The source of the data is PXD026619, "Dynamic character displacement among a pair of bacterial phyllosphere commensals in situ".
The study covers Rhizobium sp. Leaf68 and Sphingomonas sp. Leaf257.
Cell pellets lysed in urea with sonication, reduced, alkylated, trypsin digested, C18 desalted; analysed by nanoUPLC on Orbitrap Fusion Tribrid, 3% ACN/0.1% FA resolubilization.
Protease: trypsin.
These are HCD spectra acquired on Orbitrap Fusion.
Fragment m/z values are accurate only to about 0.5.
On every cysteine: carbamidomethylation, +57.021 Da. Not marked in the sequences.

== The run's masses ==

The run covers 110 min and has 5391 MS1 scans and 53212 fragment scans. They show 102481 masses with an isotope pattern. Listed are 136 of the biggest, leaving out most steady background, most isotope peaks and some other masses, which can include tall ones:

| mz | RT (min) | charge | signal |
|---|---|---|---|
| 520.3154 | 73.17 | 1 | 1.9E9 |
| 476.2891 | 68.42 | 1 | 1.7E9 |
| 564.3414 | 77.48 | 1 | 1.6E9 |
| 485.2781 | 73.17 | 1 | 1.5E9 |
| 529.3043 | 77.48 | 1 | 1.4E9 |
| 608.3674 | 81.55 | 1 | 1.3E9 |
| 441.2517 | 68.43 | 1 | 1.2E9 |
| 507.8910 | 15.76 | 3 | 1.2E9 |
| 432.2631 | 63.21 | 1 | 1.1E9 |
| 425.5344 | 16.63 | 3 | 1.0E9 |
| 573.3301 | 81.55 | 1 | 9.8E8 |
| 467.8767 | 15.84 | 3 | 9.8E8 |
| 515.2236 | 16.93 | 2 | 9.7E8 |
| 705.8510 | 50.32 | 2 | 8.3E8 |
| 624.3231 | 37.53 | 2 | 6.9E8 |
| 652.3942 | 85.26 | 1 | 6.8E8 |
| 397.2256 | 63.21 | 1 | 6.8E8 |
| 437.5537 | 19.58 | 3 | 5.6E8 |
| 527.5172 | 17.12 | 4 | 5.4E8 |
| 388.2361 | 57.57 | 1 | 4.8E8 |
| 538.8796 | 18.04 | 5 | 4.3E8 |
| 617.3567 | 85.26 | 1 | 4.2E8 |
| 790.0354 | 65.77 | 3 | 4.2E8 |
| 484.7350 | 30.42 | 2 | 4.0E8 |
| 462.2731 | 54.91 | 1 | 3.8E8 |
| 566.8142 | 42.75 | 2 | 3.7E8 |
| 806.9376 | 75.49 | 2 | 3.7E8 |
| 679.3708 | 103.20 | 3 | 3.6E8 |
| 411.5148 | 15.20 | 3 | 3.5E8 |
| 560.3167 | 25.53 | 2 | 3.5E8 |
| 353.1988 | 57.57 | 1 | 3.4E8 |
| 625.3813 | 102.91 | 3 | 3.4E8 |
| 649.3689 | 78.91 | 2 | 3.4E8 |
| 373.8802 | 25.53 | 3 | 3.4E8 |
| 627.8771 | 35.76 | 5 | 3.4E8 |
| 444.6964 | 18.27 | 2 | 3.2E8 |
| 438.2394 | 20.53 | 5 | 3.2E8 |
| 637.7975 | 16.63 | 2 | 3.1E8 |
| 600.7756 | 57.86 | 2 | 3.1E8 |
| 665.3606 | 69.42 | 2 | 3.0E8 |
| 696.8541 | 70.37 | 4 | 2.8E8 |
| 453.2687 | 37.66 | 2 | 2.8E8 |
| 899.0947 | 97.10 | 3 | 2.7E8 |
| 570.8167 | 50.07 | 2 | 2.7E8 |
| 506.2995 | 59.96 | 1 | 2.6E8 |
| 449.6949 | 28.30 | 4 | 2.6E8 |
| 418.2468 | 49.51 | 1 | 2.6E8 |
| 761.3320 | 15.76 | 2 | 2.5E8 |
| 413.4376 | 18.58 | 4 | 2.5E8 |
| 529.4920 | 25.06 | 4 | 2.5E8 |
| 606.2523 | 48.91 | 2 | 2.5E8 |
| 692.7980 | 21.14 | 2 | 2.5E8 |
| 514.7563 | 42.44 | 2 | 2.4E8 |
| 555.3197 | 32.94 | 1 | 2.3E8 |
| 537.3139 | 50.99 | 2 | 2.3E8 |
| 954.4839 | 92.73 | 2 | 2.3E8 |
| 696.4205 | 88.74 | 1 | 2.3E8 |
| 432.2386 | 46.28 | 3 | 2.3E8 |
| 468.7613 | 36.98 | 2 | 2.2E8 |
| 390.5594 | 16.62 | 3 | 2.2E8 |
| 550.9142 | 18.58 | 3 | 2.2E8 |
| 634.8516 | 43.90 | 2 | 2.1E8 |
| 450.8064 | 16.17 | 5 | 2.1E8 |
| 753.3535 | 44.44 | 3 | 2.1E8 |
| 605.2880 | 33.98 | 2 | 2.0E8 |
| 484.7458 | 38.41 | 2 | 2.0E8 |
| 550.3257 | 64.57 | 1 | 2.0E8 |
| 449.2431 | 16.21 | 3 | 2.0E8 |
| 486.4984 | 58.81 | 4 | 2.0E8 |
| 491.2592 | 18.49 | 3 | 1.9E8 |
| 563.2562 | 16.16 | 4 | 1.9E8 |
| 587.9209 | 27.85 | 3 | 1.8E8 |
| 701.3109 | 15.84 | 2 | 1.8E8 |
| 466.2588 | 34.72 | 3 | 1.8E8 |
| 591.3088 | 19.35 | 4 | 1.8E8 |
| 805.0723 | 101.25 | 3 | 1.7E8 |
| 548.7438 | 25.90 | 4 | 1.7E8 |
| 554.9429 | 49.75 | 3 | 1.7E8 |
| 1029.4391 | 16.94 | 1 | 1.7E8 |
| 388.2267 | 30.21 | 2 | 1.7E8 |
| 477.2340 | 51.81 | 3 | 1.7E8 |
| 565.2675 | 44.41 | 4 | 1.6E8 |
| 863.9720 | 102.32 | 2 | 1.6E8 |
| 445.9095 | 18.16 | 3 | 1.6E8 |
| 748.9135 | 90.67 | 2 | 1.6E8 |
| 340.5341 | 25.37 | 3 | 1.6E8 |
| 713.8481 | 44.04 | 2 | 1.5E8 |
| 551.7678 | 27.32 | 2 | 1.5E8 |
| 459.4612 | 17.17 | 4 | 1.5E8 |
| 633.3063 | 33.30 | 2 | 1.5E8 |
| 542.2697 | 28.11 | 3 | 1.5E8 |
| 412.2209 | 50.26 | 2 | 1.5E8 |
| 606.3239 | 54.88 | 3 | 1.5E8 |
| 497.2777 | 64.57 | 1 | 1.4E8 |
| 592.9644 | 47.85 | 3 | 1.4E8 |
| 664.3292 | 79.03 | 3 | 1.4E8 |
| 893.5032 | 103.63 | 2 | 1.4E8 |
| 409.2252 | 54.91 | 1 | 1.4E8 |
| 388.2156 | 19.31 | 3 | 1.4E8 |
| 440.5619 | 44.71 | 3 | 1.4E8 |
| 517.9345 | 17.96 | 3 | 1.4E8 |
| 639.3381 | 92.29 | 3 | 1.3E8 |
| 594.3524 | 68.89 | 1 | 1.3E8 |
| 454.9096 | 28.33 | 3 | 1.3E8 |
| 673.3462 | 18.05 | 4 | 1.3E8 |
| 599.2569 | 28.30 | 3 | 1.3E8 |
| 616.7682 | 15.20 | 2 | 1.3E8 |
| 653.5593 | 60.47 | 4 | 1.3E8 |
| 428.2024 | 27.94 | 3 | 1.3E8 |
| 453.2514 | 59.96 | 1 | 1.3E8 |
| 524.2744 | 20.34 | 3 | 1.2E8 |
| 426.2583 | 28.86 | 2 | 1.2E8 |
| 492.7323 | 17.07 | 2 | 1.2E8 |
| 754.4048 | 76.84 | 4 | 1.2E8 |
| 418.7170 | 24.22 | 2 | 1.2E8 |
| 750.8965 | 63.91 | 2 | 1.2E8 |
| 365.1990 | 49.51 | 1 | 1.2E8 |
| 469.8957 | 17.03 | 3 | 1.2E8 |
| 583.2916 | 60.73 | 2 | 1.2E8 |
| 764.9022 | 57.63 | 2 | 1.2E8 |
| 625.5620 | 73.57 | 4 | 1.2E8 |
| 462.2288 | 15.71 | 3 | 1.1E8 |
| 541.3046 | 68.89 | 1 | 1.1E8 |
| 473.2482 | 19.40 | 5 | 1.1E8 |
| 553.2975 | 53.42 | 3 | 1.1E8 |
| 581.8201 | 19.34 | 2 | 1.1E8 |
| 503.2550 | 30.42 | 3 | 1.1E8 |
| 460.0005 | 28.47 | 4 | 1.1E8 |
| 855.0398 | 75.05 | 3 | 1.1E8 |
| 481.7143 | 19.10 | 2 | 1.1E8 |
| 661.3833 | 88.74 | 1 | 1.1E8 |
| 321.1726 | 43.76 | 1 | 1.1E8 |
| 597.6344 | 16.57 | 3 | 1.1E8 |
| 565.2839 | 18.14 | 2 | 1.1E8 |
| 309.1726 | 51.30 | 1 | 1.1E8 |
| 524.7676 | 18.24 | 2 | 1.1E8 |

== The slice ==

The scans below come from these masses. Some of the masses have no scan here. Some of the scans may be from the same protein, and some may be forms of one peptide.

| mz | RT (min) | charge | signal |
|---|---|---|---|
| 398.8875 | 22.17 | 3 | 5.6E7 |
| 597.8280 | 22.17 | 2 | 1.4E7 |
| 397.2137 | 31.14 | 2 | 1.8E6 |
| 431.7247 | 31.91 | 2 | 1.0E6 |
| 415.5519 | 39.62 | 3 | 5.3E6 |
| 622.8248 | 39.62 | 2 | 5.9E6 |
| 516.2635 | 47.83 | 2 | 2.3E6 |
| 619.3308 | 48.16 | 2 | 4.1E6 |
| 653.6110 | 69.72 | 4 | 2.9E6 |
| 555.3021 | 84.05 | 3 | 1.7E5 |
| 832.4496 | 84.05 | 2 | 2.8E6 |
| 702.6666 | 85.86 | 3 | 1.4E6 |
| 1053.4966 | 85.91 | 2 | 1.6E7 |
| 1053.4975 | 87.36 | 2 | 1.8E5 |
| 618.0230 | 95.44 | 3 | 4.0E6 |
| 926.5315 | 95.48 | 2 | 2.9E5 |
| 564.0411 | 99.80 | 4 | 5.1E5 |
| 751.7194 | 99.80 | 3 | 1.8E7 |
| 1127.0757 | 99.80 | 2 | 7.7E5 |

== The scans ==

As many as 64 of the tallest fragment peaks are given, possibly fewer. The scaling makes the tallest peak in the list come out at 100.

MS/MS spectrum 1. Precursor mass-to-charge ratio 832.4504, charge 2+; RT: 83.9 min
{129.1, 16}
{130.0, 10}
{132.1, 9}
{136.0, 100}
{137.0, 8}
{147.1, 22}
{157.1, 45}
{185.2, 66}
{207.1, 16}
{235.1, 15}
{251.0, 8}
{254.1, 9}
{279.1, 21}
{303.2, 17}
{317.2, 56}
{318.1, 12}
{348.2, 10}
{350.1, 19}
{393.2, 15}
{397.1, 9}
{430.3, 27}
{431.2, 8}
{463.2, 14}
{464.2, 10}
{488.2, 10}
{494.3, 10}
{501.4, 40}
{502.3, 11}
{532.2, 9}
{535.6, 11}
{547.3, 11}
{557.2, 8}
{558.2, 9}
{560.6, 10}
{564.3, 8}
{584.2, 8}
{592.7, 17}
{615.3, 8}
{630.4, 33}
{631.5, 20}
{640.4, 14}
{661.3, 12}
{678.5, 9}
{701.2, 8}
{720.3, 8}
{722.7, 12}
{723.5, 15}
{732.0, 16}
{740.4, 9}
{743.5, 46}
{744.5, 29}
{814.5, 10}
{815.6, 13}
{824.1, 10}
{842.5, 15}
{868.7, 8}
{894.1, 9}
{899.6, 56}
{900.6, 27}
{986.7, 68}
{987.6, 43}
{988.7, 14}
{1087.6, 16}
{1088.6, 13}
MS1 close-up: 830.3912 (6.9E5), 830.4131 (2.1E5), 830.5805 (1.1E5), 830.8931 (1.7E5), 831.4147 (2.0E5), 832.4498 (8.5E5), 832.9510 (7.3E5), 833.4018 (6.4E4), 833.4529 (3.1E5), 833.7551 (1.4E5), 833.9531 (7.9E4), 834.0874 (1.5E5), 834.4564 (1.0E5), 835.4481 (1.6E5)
Match: IAYDNTSGVIEAIGLK
Est. probability: 0.99
Peak identities:
129.1,y1-H2O
136.0,imm(Y)
147.1,y1
157.1,a2
185.2,b2
317.2,y3
348.2,b3
430.3,y4
431.2,y4 13C
463.2,b4
501.4,y5
502.3,y5 13C
630.4,y6
661.3,b6-NH3
740.4,y14^2+
743.5,y7
744.5,y7 13C
842.5,y8
899.6,y9
900.6,y9 13C
986.7,y10
987.6,y10 13C
1087.6,y11
1088.6,y11 13C

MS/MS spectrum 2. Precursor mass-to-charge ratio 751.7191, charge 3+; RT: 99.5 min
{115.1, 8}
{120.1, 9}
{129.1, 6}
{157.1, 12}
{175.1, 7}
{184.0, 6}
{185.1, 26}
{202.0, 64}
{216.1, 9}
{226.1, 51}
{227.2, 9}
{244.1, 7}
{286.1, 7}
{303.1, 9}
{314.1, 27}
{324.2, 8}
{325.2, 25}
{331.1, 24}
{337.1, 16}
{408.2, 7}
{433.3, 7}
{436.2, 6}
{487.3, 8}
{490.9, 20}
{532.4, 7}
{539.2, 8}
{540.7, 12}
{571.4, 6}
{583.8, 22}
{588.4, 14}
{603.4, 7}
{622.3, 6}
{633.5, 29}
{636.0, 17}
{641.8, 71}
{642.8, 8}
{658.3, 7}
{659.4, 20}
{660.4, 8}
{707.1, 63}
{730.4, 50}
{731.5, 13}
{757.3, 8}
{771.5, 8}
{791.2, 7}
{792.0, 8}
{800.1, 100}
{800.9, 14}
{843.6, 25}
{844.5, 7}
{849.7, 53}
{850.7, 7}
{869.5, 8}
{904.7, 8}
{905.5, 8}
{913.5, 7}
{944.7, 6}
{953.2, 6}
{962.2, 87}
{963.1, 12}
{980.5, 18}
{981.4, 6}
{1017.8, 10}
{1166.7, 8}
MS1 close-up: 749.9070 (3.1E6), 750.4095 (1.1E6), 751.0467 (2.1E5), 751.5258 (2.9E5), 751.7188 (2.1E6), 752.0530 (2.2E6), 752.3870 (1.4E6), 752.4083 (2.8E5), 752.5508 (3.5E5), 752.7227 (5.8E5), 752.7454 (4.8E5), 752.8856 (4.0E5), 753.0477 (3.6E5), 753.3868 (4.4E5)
Match: SNEPQVWFVGEHLAATALQR
Est. probability: 0.99
Peak identities:
120.1,imm(F)
157.1,y1-H2O
175.1,y1
184.0,b2-H2O
185.1,b2-NH3
202.0,b2
244.1,y4^2+
286.1,y2-NH3
303.1,y2 or a3
314.1,b3-NH3
331.1,b3
487.3,y4
490.9,y9^2+
539.2,b5-NH3
571.4,y5-NH3
583.8,y11^2+
588.4,y5
633.5,y12^2+
641.8,y17^3+
659.4,y6
660.4,y6 13C
707.1,y13^2+
730.4,y7
731.5,y7 13C
800.1,y14^2+
843.6,y8
844.5,y8 13C
849.7,y15^2+
904.7,y16-H2O^2+
913.5,y16^2+
962.2,y17^2+
980.5,y9
981.4,y9 13C
1166.7,y11

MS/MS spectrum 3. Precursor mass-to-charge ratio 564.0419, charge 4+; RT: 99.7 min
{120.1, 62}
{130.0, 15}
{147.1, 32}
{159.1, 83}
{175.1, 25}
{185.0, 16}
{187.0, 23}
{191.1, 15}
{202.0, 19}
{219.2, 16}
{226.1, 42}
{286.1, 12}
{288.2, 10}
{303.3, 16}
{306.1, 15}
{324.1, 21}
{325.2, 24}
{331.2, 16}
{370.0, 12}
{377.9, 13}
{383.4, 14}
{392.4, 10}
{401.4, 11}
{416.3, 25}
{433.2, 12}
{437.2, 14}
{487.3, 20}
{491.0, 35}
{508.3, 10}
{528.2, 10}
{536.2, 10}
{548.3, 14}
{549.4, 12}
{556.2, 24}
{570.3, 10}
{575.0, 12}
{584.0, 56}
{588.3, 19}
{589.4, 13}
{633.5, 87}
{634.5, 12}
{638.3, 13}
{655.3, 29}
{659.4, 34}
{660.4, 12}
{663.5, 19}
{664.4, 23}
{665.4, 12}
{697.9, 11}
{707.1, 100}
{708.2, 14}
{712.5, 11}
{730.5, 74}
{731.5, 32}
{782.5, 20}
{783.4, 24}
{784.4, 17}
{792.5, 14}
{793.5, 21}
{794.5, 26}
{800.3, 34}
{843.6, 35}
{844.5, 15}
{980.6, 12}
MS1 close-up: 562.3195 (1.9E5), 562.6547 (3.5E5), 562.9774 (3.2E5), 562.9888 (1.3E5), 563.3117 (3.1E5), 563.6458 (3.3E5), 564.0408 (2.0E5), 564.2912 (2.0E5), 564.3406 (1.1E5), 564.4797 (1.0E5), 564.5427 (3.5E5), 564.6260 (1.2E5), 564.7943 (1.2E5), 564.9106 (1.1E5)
The same neutral mass as scan 2, in a different charge state and at about the same time. Recurring here: that scan's y7, y8, y9, y9^2+, y11^2+, y12^2+, y13^2+ and y14^2+.
Match: SNEPQVWFVGEHLAATALQR
Est. probability: 0.99
Peak identities:
120.1,imm(F)
159.1,imm(W)
175.1,y1
185.0,b2-NH3
202.0,b2
286.1,y2-NH3
303.3,y2
331.2,b3
416.3,y3
487.3,y4
491.0,y9^2+
556.2,b5
570.3,y5-H2O
584.0,y11^2+
588.3,y5
633.5,y12^2+
638.3,b6-NH3
655.3,b6
659.4,y6
660.4,y6 13C
707.1,y13^2+
712.5,y7-H2O
730.5,y7
731.5,y7 13C
800.3,y14^2+
843.6,y8
844.5,y8 13C
980.6,y9

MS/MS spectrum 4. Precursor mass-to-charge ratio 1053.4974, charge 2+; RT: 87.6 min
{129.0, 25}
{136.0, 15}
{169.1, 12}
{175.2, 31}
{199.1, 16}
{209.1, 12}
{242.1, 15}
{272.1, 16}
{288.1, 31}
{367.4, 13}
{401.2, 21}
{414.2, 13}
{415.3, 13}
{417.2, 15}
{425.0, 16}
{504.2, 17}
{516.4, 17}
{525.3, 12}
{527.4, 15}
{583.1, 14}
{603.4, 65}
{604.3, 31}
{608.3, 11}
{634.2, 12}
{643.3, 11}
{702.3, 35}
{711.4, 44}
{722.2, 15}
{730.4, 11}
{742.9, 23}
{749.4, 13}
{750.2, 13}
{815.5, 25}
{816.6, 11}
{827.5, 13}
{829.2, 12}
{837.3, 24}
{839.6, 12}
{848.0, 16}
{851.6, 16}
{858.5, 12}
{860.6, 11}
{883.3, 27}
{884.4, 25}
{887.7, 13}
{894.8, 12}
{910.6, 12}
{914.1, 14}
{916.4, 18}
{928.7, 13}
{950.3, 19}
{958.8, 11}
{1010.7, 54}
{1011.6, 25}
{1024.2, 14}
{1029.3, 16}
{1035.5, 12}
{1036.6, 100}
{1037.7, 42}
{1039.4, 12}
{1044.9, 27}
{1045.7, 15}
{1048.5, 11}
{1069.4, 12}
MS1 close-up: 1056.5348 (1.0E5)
Match: TADESGDDGTNDLLVSDIIR
Est. probability: 0.99
Peak identities:
175.2,y1
288.1,y2 or b3
401.2,y3
417.2,b4
504.2,b5
516.4,y4
603.4,y5
604.3,y5 13C
702.3,y6
815.5,y7
816.6,y7 13C
928.7,y8

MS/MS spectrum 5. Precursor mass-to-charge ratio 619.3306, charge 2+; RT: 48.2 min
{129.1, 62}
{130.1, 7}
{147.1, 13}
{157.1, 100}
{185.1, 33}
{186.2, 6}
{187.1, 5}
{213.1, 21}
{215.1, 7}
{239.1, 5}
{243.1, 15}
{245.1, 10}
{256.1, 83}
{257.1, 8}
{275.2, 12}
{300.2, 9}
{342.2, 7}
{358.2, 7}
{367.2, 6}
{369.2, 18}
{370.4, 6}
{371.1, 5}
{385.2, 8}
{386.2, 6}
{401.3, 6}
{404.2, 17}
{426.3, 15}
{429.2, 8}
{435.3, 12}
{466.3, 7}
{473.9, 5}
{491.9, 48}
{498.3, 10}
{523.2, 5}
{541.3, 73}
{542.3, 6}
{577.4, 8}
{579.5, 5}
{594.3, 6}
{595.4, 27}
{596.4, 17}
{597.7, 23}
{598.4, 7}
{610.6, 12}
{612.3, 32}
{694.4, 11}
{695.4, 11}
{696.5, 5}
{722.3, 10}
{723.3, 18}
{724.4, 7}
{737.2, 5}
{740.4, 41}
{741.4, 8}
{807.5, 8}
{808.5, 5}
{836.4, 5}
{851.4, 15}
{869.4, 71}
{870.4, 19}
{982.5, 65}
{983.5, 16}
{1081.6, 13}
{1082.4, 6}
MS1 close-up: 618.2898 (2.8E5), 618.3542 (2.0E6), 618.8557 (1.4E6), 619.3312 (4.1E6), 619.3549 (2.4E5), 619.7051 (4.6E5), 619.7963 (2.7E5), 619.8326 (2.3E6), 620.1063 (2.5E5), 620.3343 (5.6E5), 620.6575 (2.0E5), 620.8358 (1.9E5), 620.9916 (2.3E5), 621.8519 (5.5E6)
Match: (carb)-IVLEQAHEGAK
Est. probability: 0.90
Peak identities:
129.1,a1
147.1,y1
157.1,b1
239.1,b2-NH3
256.1,b2
275.2,y3
369.2,b3
370.4,b3 13C
404.2,y4
426.3,y8-H2O^2+
435.3,y8^2+
491.9,y9^2+
498.3,b4
523.2,y5-H2O
541.3,y5
542.3,y5 13C
594.3,y6-H2O
598.4,a5
610.6,parent-H2O^2+
612.3,y6
722.3,y7-H2O
723.3,y7-NH3
724.4,y7-NH3 13C
740.4,y7
741.4,y7 13C
851.4,y8-H2O
869.4,y8
870.4,y8 13C
982.5,y9
983.5,y9 13C
1081.6,y10
1082.4,y10 13C

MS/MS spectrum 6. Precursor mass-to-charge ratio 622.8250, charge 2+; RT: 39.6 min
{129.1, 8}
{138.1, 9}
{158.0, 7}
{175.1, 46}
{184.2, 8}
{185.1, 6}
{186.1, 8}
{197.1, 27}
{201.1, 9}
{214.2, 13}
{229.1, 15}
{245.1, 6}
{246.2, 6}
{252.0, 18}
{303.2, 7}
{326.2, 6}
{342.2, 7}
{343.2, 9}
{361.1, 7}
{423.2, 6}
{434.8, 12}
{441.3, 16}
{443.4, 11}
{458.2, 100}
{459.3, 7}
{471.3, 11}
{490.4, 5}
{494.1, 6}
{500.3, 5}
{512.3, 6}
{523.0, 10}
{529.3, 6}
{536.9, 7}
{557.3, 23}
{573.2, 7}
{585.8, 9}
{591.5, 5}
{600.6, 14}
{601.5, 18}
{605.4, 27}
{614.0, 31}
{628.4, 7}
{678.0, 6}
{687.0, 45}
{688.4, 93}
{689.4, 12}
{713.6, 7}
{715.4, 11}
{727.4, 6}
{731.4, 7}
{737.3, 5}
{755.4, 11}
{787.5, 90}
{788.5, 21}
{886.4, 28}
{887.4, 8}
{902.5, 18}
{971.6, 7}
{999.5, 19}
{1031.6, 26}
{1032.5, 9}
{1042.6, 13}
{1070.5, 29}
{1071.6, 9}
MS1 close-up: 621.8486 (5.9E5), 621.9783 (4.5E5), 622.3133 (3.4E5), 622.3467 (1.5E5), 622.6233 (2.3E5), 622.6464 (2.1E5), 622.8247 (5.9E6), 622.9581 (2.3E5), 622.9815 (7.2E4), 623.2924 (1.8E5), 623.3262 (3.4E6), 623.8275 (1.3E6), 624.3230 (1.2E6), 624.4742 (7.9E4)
Match: GREDVPTMLAR
Est. probability: 0.99
Peak identities:
158.0,y1-NH3
175.1,y1
186.1,a2
197.1,b2-NH3
214.2,b2
229.1,y2-NH3
246.2,y2
326.2,b3-NH3
342.2,y3-NH3
343.2,b3
441.3,b4-NH3
458.2,b4
459.3,b4 13C
490.4,y4
500.3,b9^2+
529.3,a5
557.3,b5
591.5,y5
614.0,parent-H2O^2+
688.4,y6
689.4,y6 13C
727.4,a7
755.4,b7
787.5,y7
788.5,y7 13C
886.4,b8
887.4,b8 13C
902.5,y8
971.6,a9
999.5,b9
1031.6,y9
1032.5,y9 13C
1042.6,a10
1070.5,b10
1071.6,b10 13C

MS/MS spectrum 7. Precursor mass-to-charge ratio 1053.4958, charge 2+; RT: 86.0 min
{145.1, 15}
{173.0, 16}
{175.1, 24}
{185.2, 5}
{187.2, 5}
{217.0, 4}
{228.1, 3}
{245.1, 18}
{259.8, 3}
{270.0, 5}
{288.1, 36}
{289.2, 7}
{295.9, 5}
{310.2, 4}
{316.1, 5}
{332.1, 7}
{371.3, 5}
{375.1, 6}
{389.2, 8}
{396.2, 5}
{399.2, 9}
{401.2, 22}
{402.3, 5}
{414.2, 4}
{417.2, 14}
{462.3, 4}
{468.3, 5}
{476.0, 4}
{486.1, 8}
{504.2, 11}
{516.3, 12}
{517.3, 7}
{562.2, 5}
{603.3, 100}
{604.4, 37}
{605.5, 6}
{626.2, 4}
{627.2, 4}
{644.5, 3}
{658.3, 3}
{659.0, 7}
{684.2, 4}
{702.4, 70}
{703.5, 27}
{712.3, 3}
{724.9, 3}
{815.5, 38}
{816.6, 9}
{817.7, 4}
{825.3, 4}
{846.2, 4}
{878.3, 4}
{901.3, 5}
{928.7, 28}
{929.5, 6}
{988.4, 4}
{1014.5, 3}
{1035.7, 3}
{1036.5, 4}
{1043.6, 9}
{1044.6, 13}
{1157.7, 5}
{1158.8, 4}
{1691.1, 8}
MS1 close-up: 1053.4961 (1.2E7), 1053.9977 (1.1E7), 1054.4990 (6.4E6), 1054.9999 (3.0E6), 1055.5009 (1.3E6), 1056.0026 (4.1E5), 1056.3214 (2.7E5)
The same precursor as scan 4, but 2 min earlier. The peaks in common include that scan's b5, y1, y3, y4, y5, y6, y7 and y8.
Match: TADESGDDGTNDLLVSDIIR
Est. probability: 0.99
Peak identities:
145.1,a2
173.0,b2
175.1,y1
270.0,b3-H2O
288.1,y2 or b3
389.2,a4
399.2,b4-H2O
401.2,y3
402.3,y3 13C
417.2,b4
476.0,a5
486.1,b5-H2O
504.2,b5
516.3,y4
603.3,y5
604.4,y5 13C
702.4,y6
703.5,y6 13C
815.5,y7
816.6,y7 13C
928.7,y8
1043.6,y9
1044.6,parent-H2O^2+
1157.7,y10
1158.8,y10 13C

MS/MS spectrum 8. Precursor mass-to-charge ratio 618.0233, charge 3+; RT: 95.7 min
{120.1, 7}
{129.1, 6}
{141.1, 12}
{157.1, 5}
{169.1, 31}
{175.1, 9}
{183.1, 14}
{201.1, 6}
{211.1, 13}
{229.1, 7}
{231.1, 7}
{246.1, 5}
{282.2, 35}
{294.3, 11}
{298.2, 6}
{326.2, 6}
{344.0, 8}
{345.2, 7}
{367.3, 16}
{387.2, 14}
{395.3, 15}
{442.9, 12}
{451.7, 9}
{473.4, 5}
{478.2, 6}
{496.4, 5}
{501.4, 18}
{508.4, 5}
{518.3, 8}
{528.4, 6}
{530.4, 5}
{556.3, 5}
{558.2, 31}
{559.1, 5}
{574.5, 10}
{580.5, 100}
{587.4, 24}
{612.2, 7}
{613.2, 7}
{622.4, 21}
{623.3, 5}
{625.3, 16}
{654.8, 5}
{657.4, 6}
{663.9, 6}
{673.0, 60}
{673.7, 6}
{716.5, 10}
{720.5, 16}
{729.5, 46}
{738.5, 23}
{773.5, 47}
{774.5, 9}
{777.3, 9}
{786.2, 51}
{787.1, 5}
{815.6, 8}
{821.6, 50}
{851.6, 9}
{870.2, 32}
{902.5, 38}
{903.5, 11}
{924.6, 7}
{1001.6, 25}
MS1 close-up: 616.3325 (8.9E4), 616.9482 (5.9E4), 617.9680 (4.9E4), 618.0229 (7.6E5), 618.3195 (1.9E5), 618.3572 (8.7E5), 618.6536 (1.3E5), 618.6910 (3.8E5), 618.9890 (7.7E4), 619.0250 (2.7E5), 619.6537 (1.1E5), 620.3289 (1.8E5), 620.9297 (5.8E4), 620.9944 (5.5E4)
Match: IPALLTEIVEGEGGKVAR
Est. probability: 0.99
Peak identities:
157.1,y1-H2O
175.1,y1
183.1,a2
211.1,b2
229.1,y2-NH3
246.1,y2
282.2,b3
294.3,y6^2+
367.3,a4
387.2,y8^2+
395.3,b4
451.7,y9^2+
473.4,y4
501.4,y10^2+
508.4,b5
530.4,y5
558.2,y11^2+
580.5,y17^3+
587.4,y6
622.4,y12^2+
663.9,y13-H2O^2+
673.0,y13^2+
716.5,y7
720.5,b7-H2O or y14-H2O^2+
729.5,y14^2+
738.5,b7
773.5,y8
774.5,y8 13C
786.2,y15^2+
821.6,y16^2+
851.6,b8
870.2,y17^2+
902.5,y9
903.5,y9 13C
1001.6,y10

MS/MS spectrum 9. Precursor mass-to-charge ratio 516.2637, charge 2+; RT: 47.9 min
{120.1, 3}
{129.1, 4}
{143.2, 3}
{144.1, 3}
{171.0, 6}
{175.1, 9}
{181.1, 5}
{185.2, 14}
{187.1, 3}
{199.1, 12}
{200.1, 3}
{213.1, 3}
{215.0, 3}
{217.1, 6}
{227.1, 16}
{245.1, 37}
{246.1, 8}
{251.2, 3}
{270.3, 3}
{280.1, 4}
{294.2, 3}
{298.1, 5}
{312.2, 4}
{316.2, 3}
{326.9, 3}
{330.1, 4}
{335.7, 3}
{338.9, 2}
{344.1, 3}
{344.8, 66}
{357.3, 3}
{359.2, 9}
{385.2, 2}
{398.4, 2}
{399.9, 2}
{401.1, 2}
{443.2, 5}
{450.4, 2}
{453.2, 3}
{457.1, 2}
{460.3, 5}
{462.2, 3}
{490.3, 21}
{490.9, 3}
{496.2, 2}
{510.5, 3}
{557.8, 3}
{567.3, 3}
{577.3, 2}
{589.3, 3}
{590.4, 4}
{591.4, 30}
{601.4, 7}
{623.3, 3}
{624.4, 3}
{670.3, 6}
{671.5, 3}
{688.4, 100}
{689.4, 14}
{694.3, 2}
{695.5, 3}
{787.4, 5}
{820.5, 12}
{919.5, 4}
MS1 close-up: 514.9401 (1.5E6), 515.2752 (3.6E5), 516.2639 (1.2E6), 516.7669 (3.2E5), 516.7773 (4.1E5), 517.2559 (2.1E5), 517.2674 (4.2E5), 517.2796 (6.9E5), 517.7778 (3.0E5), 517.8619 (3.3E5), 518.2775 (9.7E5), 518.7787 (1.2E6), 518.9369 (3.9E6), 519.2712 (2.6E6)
Against scan 6, this peptide measures about 213.12 Da lighter. Recurring here: scan 6's y1, y4, y5, y6 and y7. Moved by the same mass: scan 6's b4 to 245.1 (b2 here), b5 to 344.1 (b3 here).
Match: EDVPTMLAR
Est. probability: 0.99
Peak identities:
175.1,y1
217.1,a2
227.1,b2-H2O
245.1,b2
316.2,a3
344.1,b3
344.8,y6^2+
359.2,y3
490.3,y4
591.4,y5
670.3,y6-H2O
671.5,y6-H2O 13C
688.4,y6
689.4,y6 13C
787.4,y7

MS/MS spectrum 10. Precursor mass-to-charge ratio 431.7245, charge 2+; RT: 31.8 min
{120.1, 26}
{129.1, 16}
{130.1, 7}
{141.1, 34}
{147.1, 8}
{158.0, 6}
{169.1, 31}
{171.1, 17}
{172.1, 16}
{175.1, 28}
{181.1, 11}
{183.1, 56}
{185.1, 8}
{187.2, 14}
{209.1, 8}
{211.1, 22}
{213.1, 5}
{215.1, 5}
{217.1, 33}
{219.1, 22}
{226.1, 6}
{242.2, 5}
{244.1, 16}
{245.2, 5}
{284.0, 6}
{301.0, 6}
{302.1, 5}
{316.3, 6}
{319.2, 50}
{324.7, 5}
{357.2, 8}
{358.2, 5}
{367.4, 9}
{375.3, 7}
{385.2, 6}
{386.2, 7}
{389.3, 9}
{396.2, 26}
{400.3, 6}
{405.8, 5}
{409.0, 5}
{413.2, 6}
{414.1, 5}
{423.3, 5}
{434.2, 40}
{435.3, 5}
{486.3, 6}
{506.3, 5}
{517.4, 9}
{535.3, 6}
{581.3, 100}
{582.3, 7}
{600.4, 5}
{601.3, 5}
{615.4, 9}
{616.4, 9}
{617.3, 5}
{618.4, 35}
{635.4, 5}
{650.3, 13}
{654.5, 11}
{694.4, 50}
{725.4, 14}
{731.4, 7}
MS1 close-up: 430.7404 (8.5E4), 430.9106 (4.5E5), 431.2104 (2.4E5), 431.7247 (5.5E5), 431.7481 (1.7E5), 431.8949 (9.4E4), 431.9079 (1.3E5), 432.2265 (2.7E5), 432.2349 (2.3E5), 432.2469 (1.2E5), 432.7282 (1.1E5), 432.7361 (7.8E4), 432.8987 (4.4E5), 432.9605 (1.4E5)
Match: APIFDGSR
Est. probability: 0.99
Peak identities:
120.1,imm(F)
141.1,a2
169.1,b2
175.1,y1
244.1,y2-H2O
319.2,y3
396.2,y7^2+
434.2,y4
435.3,y4 13C
581.3,y5
582.3,y5 13C
601.3,b6
694.4,y6

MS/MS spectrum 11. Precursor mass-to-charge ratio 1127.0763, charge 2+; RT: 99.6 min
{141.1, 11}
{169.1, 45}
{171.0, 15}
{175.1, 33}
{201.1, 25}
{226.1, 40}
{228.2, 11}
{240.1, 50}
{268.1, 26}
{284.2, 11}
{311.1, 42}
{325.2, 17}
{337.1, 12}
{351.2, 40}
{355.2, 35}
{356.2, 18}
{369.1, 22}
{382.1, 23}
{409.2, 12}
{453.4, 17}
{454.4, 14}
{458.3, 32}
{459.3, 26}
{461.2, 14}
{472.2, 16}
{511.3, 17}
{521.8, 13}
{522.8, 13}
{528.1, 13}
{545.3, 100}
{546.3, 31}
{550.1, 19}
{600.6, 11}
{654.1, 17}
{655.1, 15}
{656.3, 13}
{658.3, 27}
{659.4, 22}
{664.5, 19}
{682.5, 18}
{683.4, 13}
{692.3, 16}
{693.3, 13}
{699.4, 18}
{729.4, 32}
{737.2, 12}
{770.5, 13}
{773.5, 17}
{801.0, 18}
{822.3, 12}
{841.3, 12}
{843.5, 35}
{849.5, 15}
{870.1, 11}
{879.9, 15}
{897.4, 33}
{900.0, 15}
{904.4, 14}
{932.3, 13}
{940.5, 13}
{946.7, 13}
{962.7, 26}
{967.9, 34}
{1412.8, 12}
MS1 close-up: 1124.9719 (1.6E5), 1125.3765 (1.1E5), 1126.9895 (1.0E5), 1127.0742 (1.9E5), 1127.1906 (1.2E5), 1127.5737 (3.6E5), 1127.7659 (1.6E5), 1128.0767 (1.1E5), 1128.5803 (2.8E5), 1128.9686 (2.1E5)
The same neutral mass as scan 2, at another charge and at about the same time. Shared peaks include that scan's y1, y8 and y15^2+.
Match: SNEPQVWFVGEHLAATALQR
Est. probability: 0.90
Peak identities:
175.1,y1
528.1,a5
841.3,b7
843.5,y8
849.5,y15^2+
1412.8,y13

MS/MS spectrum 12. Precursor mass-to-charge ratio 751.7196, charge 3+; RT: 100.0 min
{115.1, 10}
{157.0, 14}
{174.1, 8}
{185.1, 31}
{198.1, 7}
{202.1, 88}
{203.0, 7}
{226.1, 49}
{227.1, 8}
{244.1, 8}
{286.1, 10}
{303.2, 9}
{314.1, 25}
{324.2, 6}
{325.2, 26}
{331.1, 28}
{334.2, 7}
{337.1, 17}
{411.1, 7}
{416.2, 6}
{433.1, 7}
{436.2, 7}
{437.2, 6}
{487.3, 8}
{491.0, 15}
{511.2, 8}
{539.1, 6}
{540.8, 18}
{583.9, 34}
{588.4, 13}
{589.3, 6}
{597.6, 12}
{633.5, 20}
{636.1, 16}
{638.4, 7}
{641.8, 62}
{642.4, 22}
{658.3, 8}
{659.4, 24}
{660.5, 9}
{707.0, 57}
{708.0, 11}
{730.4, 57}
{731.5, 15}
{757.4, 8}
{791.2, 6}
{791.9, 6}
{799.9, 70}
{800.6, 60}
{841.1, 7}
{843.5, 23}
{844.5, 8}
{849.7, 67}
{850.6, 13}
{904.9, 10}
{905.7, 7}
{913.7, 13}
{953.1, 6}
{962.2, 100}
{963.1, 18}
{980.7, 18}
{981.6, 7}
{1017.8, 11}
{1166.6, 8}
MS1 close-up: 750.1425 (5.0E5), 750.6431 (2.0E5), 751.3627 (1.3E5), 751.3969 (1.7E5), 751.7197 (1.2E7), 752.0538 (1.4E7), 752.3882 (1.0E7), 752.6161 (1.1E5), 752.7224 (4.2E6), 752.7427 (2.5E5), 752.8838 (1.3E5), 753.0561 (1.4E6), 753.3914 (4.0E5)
The same precursor as scan 2 and at about the same time. Shared peaks include that scan's y11^2+, y12^2+, y13^2+, y14^2+, y15^2+, y16^2+, y17^2+ and y17^3+.
Match: SNEPQVWFVGEHLAATALQR
Est. probability: 0.99
Peak identities:
174.1,a2
185.1,b2-NH3
202.1,b2
244.1,y4^2+
303.2,y2
314.1,b3-NH3
331.1,b3
411.1,b4-NH3
416.2,y3
487.3,y4
491.0,y9^2+
539.1,b5-NH3
583.9,y11^2+
588.4,y5
589.3,y5 13C
633.5,y12^2+
638.4,b6-NH3
641.8,y17^3+
642.4,y6-NH3
659.4,y6
660.5,y6 13C
707.0,y13^2+
730.4,y7
731.5,y7 13C
799.9,y14^2+
843.5,y8
844.5,y8 13C
849.7,y15^2+
913.7,y16^2+
953.1,y17-H2O^2+
962.2,y17^2+
980.7,y9
981.6,y9 13C
1166.6,y11

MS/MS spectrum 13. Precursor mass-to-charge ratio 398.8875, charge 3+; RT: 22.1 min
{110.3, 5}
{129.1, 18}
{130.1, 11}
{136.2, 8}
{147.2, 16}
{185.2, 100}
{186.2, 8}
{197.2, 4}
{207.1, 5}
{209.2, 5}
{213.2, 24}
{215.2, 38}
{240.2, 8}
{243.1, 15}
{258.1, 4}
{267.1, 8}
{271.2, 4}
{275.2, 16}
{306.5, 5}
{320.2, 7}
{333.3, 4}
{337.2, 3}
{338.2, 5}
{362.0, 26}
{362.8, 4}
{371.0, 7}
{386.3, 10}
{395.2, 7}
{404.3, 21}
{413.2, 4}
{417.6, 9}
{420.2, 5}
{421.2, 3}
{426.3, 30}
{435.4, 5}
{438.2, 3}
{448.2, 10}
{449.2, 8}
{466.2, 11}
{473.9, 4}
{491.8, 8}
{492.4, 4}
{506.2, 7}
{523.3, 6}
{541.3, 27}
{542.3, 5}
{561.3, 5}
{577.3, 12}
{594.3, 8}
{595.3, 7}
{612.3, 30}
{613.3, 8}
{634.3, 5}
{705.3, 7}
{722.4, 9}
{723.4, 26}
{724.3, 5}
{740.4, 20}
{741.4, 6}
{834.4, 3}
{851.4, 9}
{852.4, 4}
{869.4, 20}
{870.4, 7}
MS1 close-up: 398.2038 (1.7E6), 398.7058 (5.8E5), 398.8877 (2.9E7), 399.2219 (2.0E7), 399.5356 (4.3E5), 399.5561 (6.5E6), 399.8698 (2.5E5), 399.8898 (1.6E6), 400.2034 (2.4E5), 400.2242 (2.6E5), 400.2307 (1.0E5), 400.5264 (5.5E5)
Compared with scan 5, the neutral mass is about 43.01 Da lighter. Recurring here: that scan's y1, y3, y4, y6, y7, y8, y8^2+ and y9^2+. Moved by the same mass: scan 5's b2 to 213.2.
Match: IVLEQAHEGAK
Est. probability: 0.99
Peak identities:
129.1,y1-H2O
147.2,y1
185.2,a2
213.2,b2
271.2,y5^2+
275.2,y3
386.3,y4-H2O
404.3,y4
426.3,y8-H2O^2+
435.4,y8^2+
491.8,y9^2+
523.3,y5-H2O
541.3,y5 or y10^2+
612.3,y6
613.3,y6 13C
722.4,y7-H2O
723.4,y7-NH3
724.3,y7-NH3 13C
740.4,y7
741.4,y7 13C
869.4,y8
870.4,y8 13C

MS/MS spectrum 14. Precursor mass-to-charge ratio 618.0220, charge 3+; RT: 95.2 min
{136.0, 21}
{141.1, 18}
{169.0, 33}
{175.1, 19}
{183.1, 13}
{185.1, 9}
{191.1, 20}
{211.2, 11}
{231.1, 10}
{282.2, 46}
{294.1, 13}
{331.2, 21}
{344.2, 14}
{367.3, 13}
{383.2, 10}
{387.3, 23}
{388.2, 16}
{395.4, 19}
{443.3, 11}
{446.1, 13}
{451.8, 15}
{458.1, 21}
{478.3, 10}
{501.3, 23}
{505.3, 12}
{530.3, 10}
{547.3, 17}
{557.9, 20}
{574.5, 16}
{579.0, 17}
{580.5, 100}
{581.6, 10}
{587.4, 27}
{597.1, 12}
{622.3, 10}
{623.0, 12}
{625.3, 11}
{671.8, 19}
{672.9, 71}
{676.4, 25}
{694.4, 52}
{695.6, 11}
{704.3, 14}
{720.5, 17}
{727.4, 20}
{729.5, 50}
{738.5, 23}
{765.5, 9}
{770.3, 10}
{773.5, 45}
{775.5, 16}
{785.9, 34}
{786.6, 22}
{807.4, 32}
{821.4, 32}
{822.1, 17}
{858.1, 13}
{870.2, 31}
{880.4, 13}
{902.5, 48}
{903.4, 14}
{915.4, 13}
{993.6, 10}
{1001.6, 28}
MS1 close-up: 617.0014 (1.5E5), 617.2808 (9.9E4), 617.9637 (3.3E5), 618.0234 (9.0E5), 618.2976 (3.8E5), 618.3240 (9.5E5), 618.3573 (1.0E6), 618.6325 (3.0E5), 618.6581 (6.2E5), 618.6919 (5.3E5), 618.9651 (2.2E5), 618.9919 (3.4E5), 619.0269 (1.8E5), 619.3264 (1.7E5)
Same precursor as scan 8 and at about the same time. Recurring here: scan 8's y11^2+, y12^2+, y13^2+, y14^2+, y15^2+, y16^2+, y17^2+ and y17^3+.
Match: IPALLTEIVEGEGGKVAR
Est. probability: 0.99
Peak identities:
175.1,y1
183.1,a2
211.2,b2
282.2,b3
367.3,a4
387.3,y8^2+
395.4,b4
451.8,y9^2+
501.3,y10^2+
530.3,y5
557.9,y11^2+
580.5,y17^3+
587.4,y6
622.3,y12^2+
672.9,y13^2+
720.5,b7-H2O or y14-H2O^2+
729.5,y14^2+
738.5,b7
773.5,y8
785.9,y15^2+
821.4,y16^2+
870.2,y17^2+
902.5,y9
903.4,y9 13C
1001.6,y10

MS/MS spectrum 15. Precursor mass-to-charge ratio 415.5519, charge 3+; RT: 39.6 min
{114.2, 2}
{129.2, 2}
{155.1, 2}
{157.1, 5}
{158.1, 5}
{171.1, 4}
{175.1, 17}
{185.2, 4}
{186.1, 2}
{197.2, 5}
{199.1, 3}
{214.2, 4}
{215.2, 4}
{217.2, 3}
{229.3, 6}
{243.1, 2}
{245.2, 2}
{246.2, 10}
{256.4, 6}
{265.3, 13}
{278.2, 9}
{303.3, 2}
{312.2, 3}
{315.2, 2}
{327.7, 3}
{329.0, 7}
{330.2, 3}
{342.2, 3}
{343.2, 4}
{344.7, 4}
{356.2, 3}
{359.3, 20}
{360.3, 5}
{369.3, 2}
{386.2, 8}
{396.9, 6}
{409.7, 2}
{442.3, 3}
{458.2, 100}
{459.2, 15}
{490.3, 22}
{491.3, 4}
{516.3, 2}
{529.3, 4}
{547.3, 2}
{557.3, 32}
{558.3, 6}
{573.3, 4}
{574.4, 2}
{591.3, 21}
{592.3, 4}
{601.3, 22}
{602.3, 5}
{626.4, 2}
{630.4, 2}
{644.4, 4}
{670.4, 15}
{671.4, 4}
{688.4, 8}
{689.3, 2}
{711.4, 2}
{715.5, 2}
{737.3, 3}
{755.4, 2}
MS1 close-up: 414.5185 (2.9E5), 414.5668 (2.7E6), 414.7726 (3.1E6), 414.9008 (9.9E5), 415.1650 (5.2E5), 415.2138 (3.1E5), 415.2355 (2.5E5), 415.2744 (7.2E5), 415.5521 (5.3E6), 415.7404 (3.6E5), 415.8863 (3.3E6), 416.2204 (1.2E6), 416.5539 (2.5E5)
Same neutral mass as scan 6, at another charge and at about the same time. Shared peaks include that scan's b4, b5, b7, y1, y2, y4, y5 and y6.
Match: GREDVPTMLAR
Est. probability: 0.99
Peak identities:
157.1,y1-H2O
175.1,y1
197.2,b2-NH3
214.2,b2
246.2,y2
315.2,a3
327.7,b6^2+
342.2,y3-NH3
343.2,b3
359.3,y3
360.3,y3 13C
458.2,b4
459.2,b4 13C
490.3,y4
557.3,b5
558.3,b5 13C
591.3,y5
592.3,y5 13C
670.4,y6-H2O
688.4,y6
689.3,y6 13C
755.4,b7

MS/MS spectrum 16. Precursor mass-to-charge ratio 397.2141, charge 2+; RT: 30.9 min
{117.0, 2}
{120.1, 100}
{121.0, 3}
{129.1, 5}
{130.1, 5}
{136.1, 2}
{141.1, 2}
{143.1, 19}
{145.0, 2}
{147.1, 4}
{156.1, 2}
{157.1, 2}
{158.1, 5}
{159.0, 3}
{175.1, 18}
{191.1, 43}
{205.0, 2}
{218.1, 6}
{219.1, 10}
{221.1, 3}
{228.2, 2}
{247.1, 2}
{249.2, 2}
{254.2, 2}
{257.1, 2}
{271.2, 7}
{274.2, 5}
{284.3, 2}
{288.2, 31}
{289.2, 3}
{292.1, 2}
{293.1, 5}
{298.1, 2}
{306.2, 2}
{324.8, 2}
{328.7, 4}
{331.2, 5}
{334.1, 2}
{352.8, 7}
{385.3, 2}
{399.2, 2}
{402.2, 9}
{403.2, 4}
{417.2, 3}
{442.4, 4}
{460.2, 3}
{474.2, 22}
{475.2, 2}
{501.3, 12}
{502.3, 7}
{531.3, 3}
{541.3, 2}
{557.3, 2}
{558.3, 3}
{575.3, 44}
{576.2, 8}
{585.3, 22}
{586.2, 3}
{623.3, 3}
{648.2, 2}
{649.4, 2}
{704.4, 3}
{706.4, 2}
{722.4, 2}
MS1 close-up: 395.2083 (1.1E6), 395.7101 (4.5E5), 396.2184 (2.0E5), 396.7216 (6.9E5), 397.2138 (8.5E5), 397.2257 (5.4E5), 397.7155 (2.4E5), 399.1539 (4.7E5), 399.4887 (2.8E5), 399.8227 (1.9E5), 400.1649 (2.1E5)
Match: AFTGELR
Est. probability: 0.95
Peak identities:
120.1,imm(F)
158.1,y1-NH3
175.1,y1
191.1,a2
219.1,b2
271.2,y2-NH3
288.2,y2
292.1,a3
417.2,y3
474.2,y4
475.2,y4 13C
557.3,y5-H2O
558.3,y5-NH3
575.3,y5
576.2,y5 13C
704.4,y6-H2O

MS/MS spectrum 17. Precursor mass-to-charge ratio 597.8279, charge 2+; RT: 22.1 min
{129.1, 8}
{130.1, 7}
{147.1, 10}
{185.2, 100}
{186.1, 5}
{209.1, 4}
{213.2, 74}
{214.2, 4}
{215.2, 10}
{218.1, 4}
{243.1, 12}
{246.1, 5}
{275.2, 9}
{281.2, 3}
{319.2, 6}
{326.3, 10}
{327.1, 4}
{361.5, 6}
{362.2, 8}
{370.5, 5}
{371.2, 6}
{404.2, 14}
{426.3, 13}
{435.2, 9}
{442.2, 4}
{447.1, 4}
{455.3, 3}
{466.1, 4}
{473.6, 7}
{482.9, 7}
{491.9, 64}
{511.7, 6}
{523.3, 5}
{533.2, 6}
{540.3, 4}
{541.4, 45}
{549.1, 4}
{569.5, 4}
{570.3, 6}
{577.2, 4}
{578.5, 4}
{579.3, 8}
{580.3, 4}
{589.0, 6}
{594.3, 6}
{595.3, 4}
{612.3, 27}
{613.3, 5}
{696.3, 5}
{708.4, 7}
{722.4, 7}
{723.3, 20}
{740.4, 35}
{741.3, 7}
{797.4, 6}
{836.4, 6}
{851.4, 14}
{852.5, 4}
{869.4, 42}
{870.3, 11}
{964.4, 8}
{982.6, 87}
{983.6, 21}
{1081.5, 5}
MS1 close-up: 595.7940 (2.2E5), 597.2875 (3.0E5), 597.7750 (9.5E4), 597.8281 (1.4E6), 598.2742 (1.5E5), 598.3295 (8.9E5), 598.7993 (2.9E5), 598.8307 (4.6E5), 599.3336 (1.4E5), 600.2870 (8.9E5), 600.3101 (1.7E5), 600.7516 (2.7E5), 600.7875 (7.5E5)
Same neutral mass as scan 13, in a different charge state and at about the same time. The peaks in common include scan 13's y1, y3, y4, y6, y7, y8, y8^2+ and y9^2+.
Match: IVLEQAHEGAK
Est. probability: 0.99
Peak identities:
129.1,y1-H2O
147.1,y1
185.2,a2
213.2,b2
218.1,y2
275.2,y3
326.3,b3
404.2,y4
426.3,y8-H2O^2+
435.2,y8^2+
455.3,b4
491.9,y9^2+
523.3,y5-H2O
541.4,y5
589.0,parent-H2O^2+
594.3,y6-H2O
612.3,y6
613.3,y6 13C
722.4,y7-H2O
723.3,y7-NH3
740.4,y7
741.3,y7 13C
851.4,y8-H2O
852.5,y8-H2O 13C
869.4,y8
870.3,y8 13C
964.4,y9-H2O
982.6,y9
983.6,y9 13C
1081.5,y10

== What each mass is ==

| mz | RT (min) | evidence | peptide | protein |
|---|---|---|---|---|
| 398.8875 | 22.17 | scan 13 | IVLEQAHEGAK | DNA starvation/stationary phase protection protein (A0ABU5LKJ4) |
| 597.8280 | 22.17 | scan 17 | IVLEQAHEGAK | DNA starvation/stationary phase protection protein (A0ABU5LKJ4) |
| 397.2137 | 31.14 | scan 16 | AFTGELR | Small-conductance mechanosensitive channel (A0A7Y7UP82) |
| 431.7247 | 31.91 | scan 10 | APIFDGSR | Small-conductance mechanosensitive channel (A0A7Y7UP82) |
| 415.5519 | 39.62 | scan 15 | GREDVPTMLAR | DNA starvation/stationary phase protection protein (A0ABU5LKJ4) |
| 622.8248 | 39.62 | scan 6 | GREDVPTMLAR | DNA starvation/stationary phase protection protein (A0ABU5LKJ4) |
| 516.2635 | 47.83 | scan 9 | EDVPTMLAR | DNA starvation/stationary phase protection protein (A0ABU5LKJ4) |
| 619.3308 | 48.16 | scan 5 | (carb)-IVLEQAHEGAK | DNA starvation/stationary phase protection protein (A0ABU5LKJ4) |
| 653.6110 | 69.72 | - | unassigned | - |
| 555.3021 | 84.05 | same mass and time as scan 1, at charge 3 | IAYDNTSGVIEAIGLK | a variant or close relative of Small-conductance mechanosensitive channel (A0A7Y7UP82) |
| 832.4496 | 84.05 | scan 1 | IAYDNTSGVIEAIGLK | a variant or close relative of Small-conductance mechanosensitive channel (A0A7Y7UP82) |
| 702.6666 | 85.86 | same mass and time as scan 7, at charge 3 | TADESGDDGTNDLLVSDIIR | DNA starvation/stationary phase protection protein (A0ABU5LKJ4) |
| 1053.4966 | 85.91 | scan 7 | TADESGDDGTNDLLVSDIIR | DNA starvation/stationary phase protection protein (A0ABU5LKJ4) |
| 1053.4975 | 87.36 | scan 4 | TADESGDDGTNDLLVSDIIR | DNA starvation/stationary phase protection protein (A0ABU5LKJ4) |
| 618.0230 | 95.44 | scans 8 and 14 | IPALLTEIVEGEGGKVAR | Small-conductance mechanosensitive channel (A0A7Y7UP82) |
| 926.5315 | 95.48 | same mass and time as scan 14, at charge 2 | IPALLTEIVEGEGGKVAR | Small-conductance mechanosensitive channel (A0A7Y7UP82) |
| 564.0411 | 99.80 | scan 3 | SNEPQVWFVGEHLAATALQR | DNA starvation/stationary phase protection protein (A0ABU5LKJ4) |
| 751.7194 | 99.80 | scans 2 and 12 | SNEPQVWFVGEHLAATALQR | DNA starvation/stationary phase protection protein (A0ABU5LKJ4) |
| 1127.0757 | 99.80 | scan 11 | SNEPQVWFVGEHLAATALQR | DNA starvation/stationary phase protection protein (A0ABU5LKJ4) |

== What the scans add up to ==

- Scans 1, 8, 10, 14 and 16: 4 peptides of Small-conductance mechanosensitive channel (HKX05_08140, A0A7Y7UP82, Sphingomonas sanguinis) or of its close relatives.
- Scans 2, 3, 4, 5, 6, 7, 9, 11, 12, 13, 15 and 17: 5 peptides of DNA starvation/stationary phase protection protein (N4G62_00240, A0ABU5LKJ4, Sphingomonas sanguinis). These scans cover residues 120-130 and 137-187 of its 189 residues.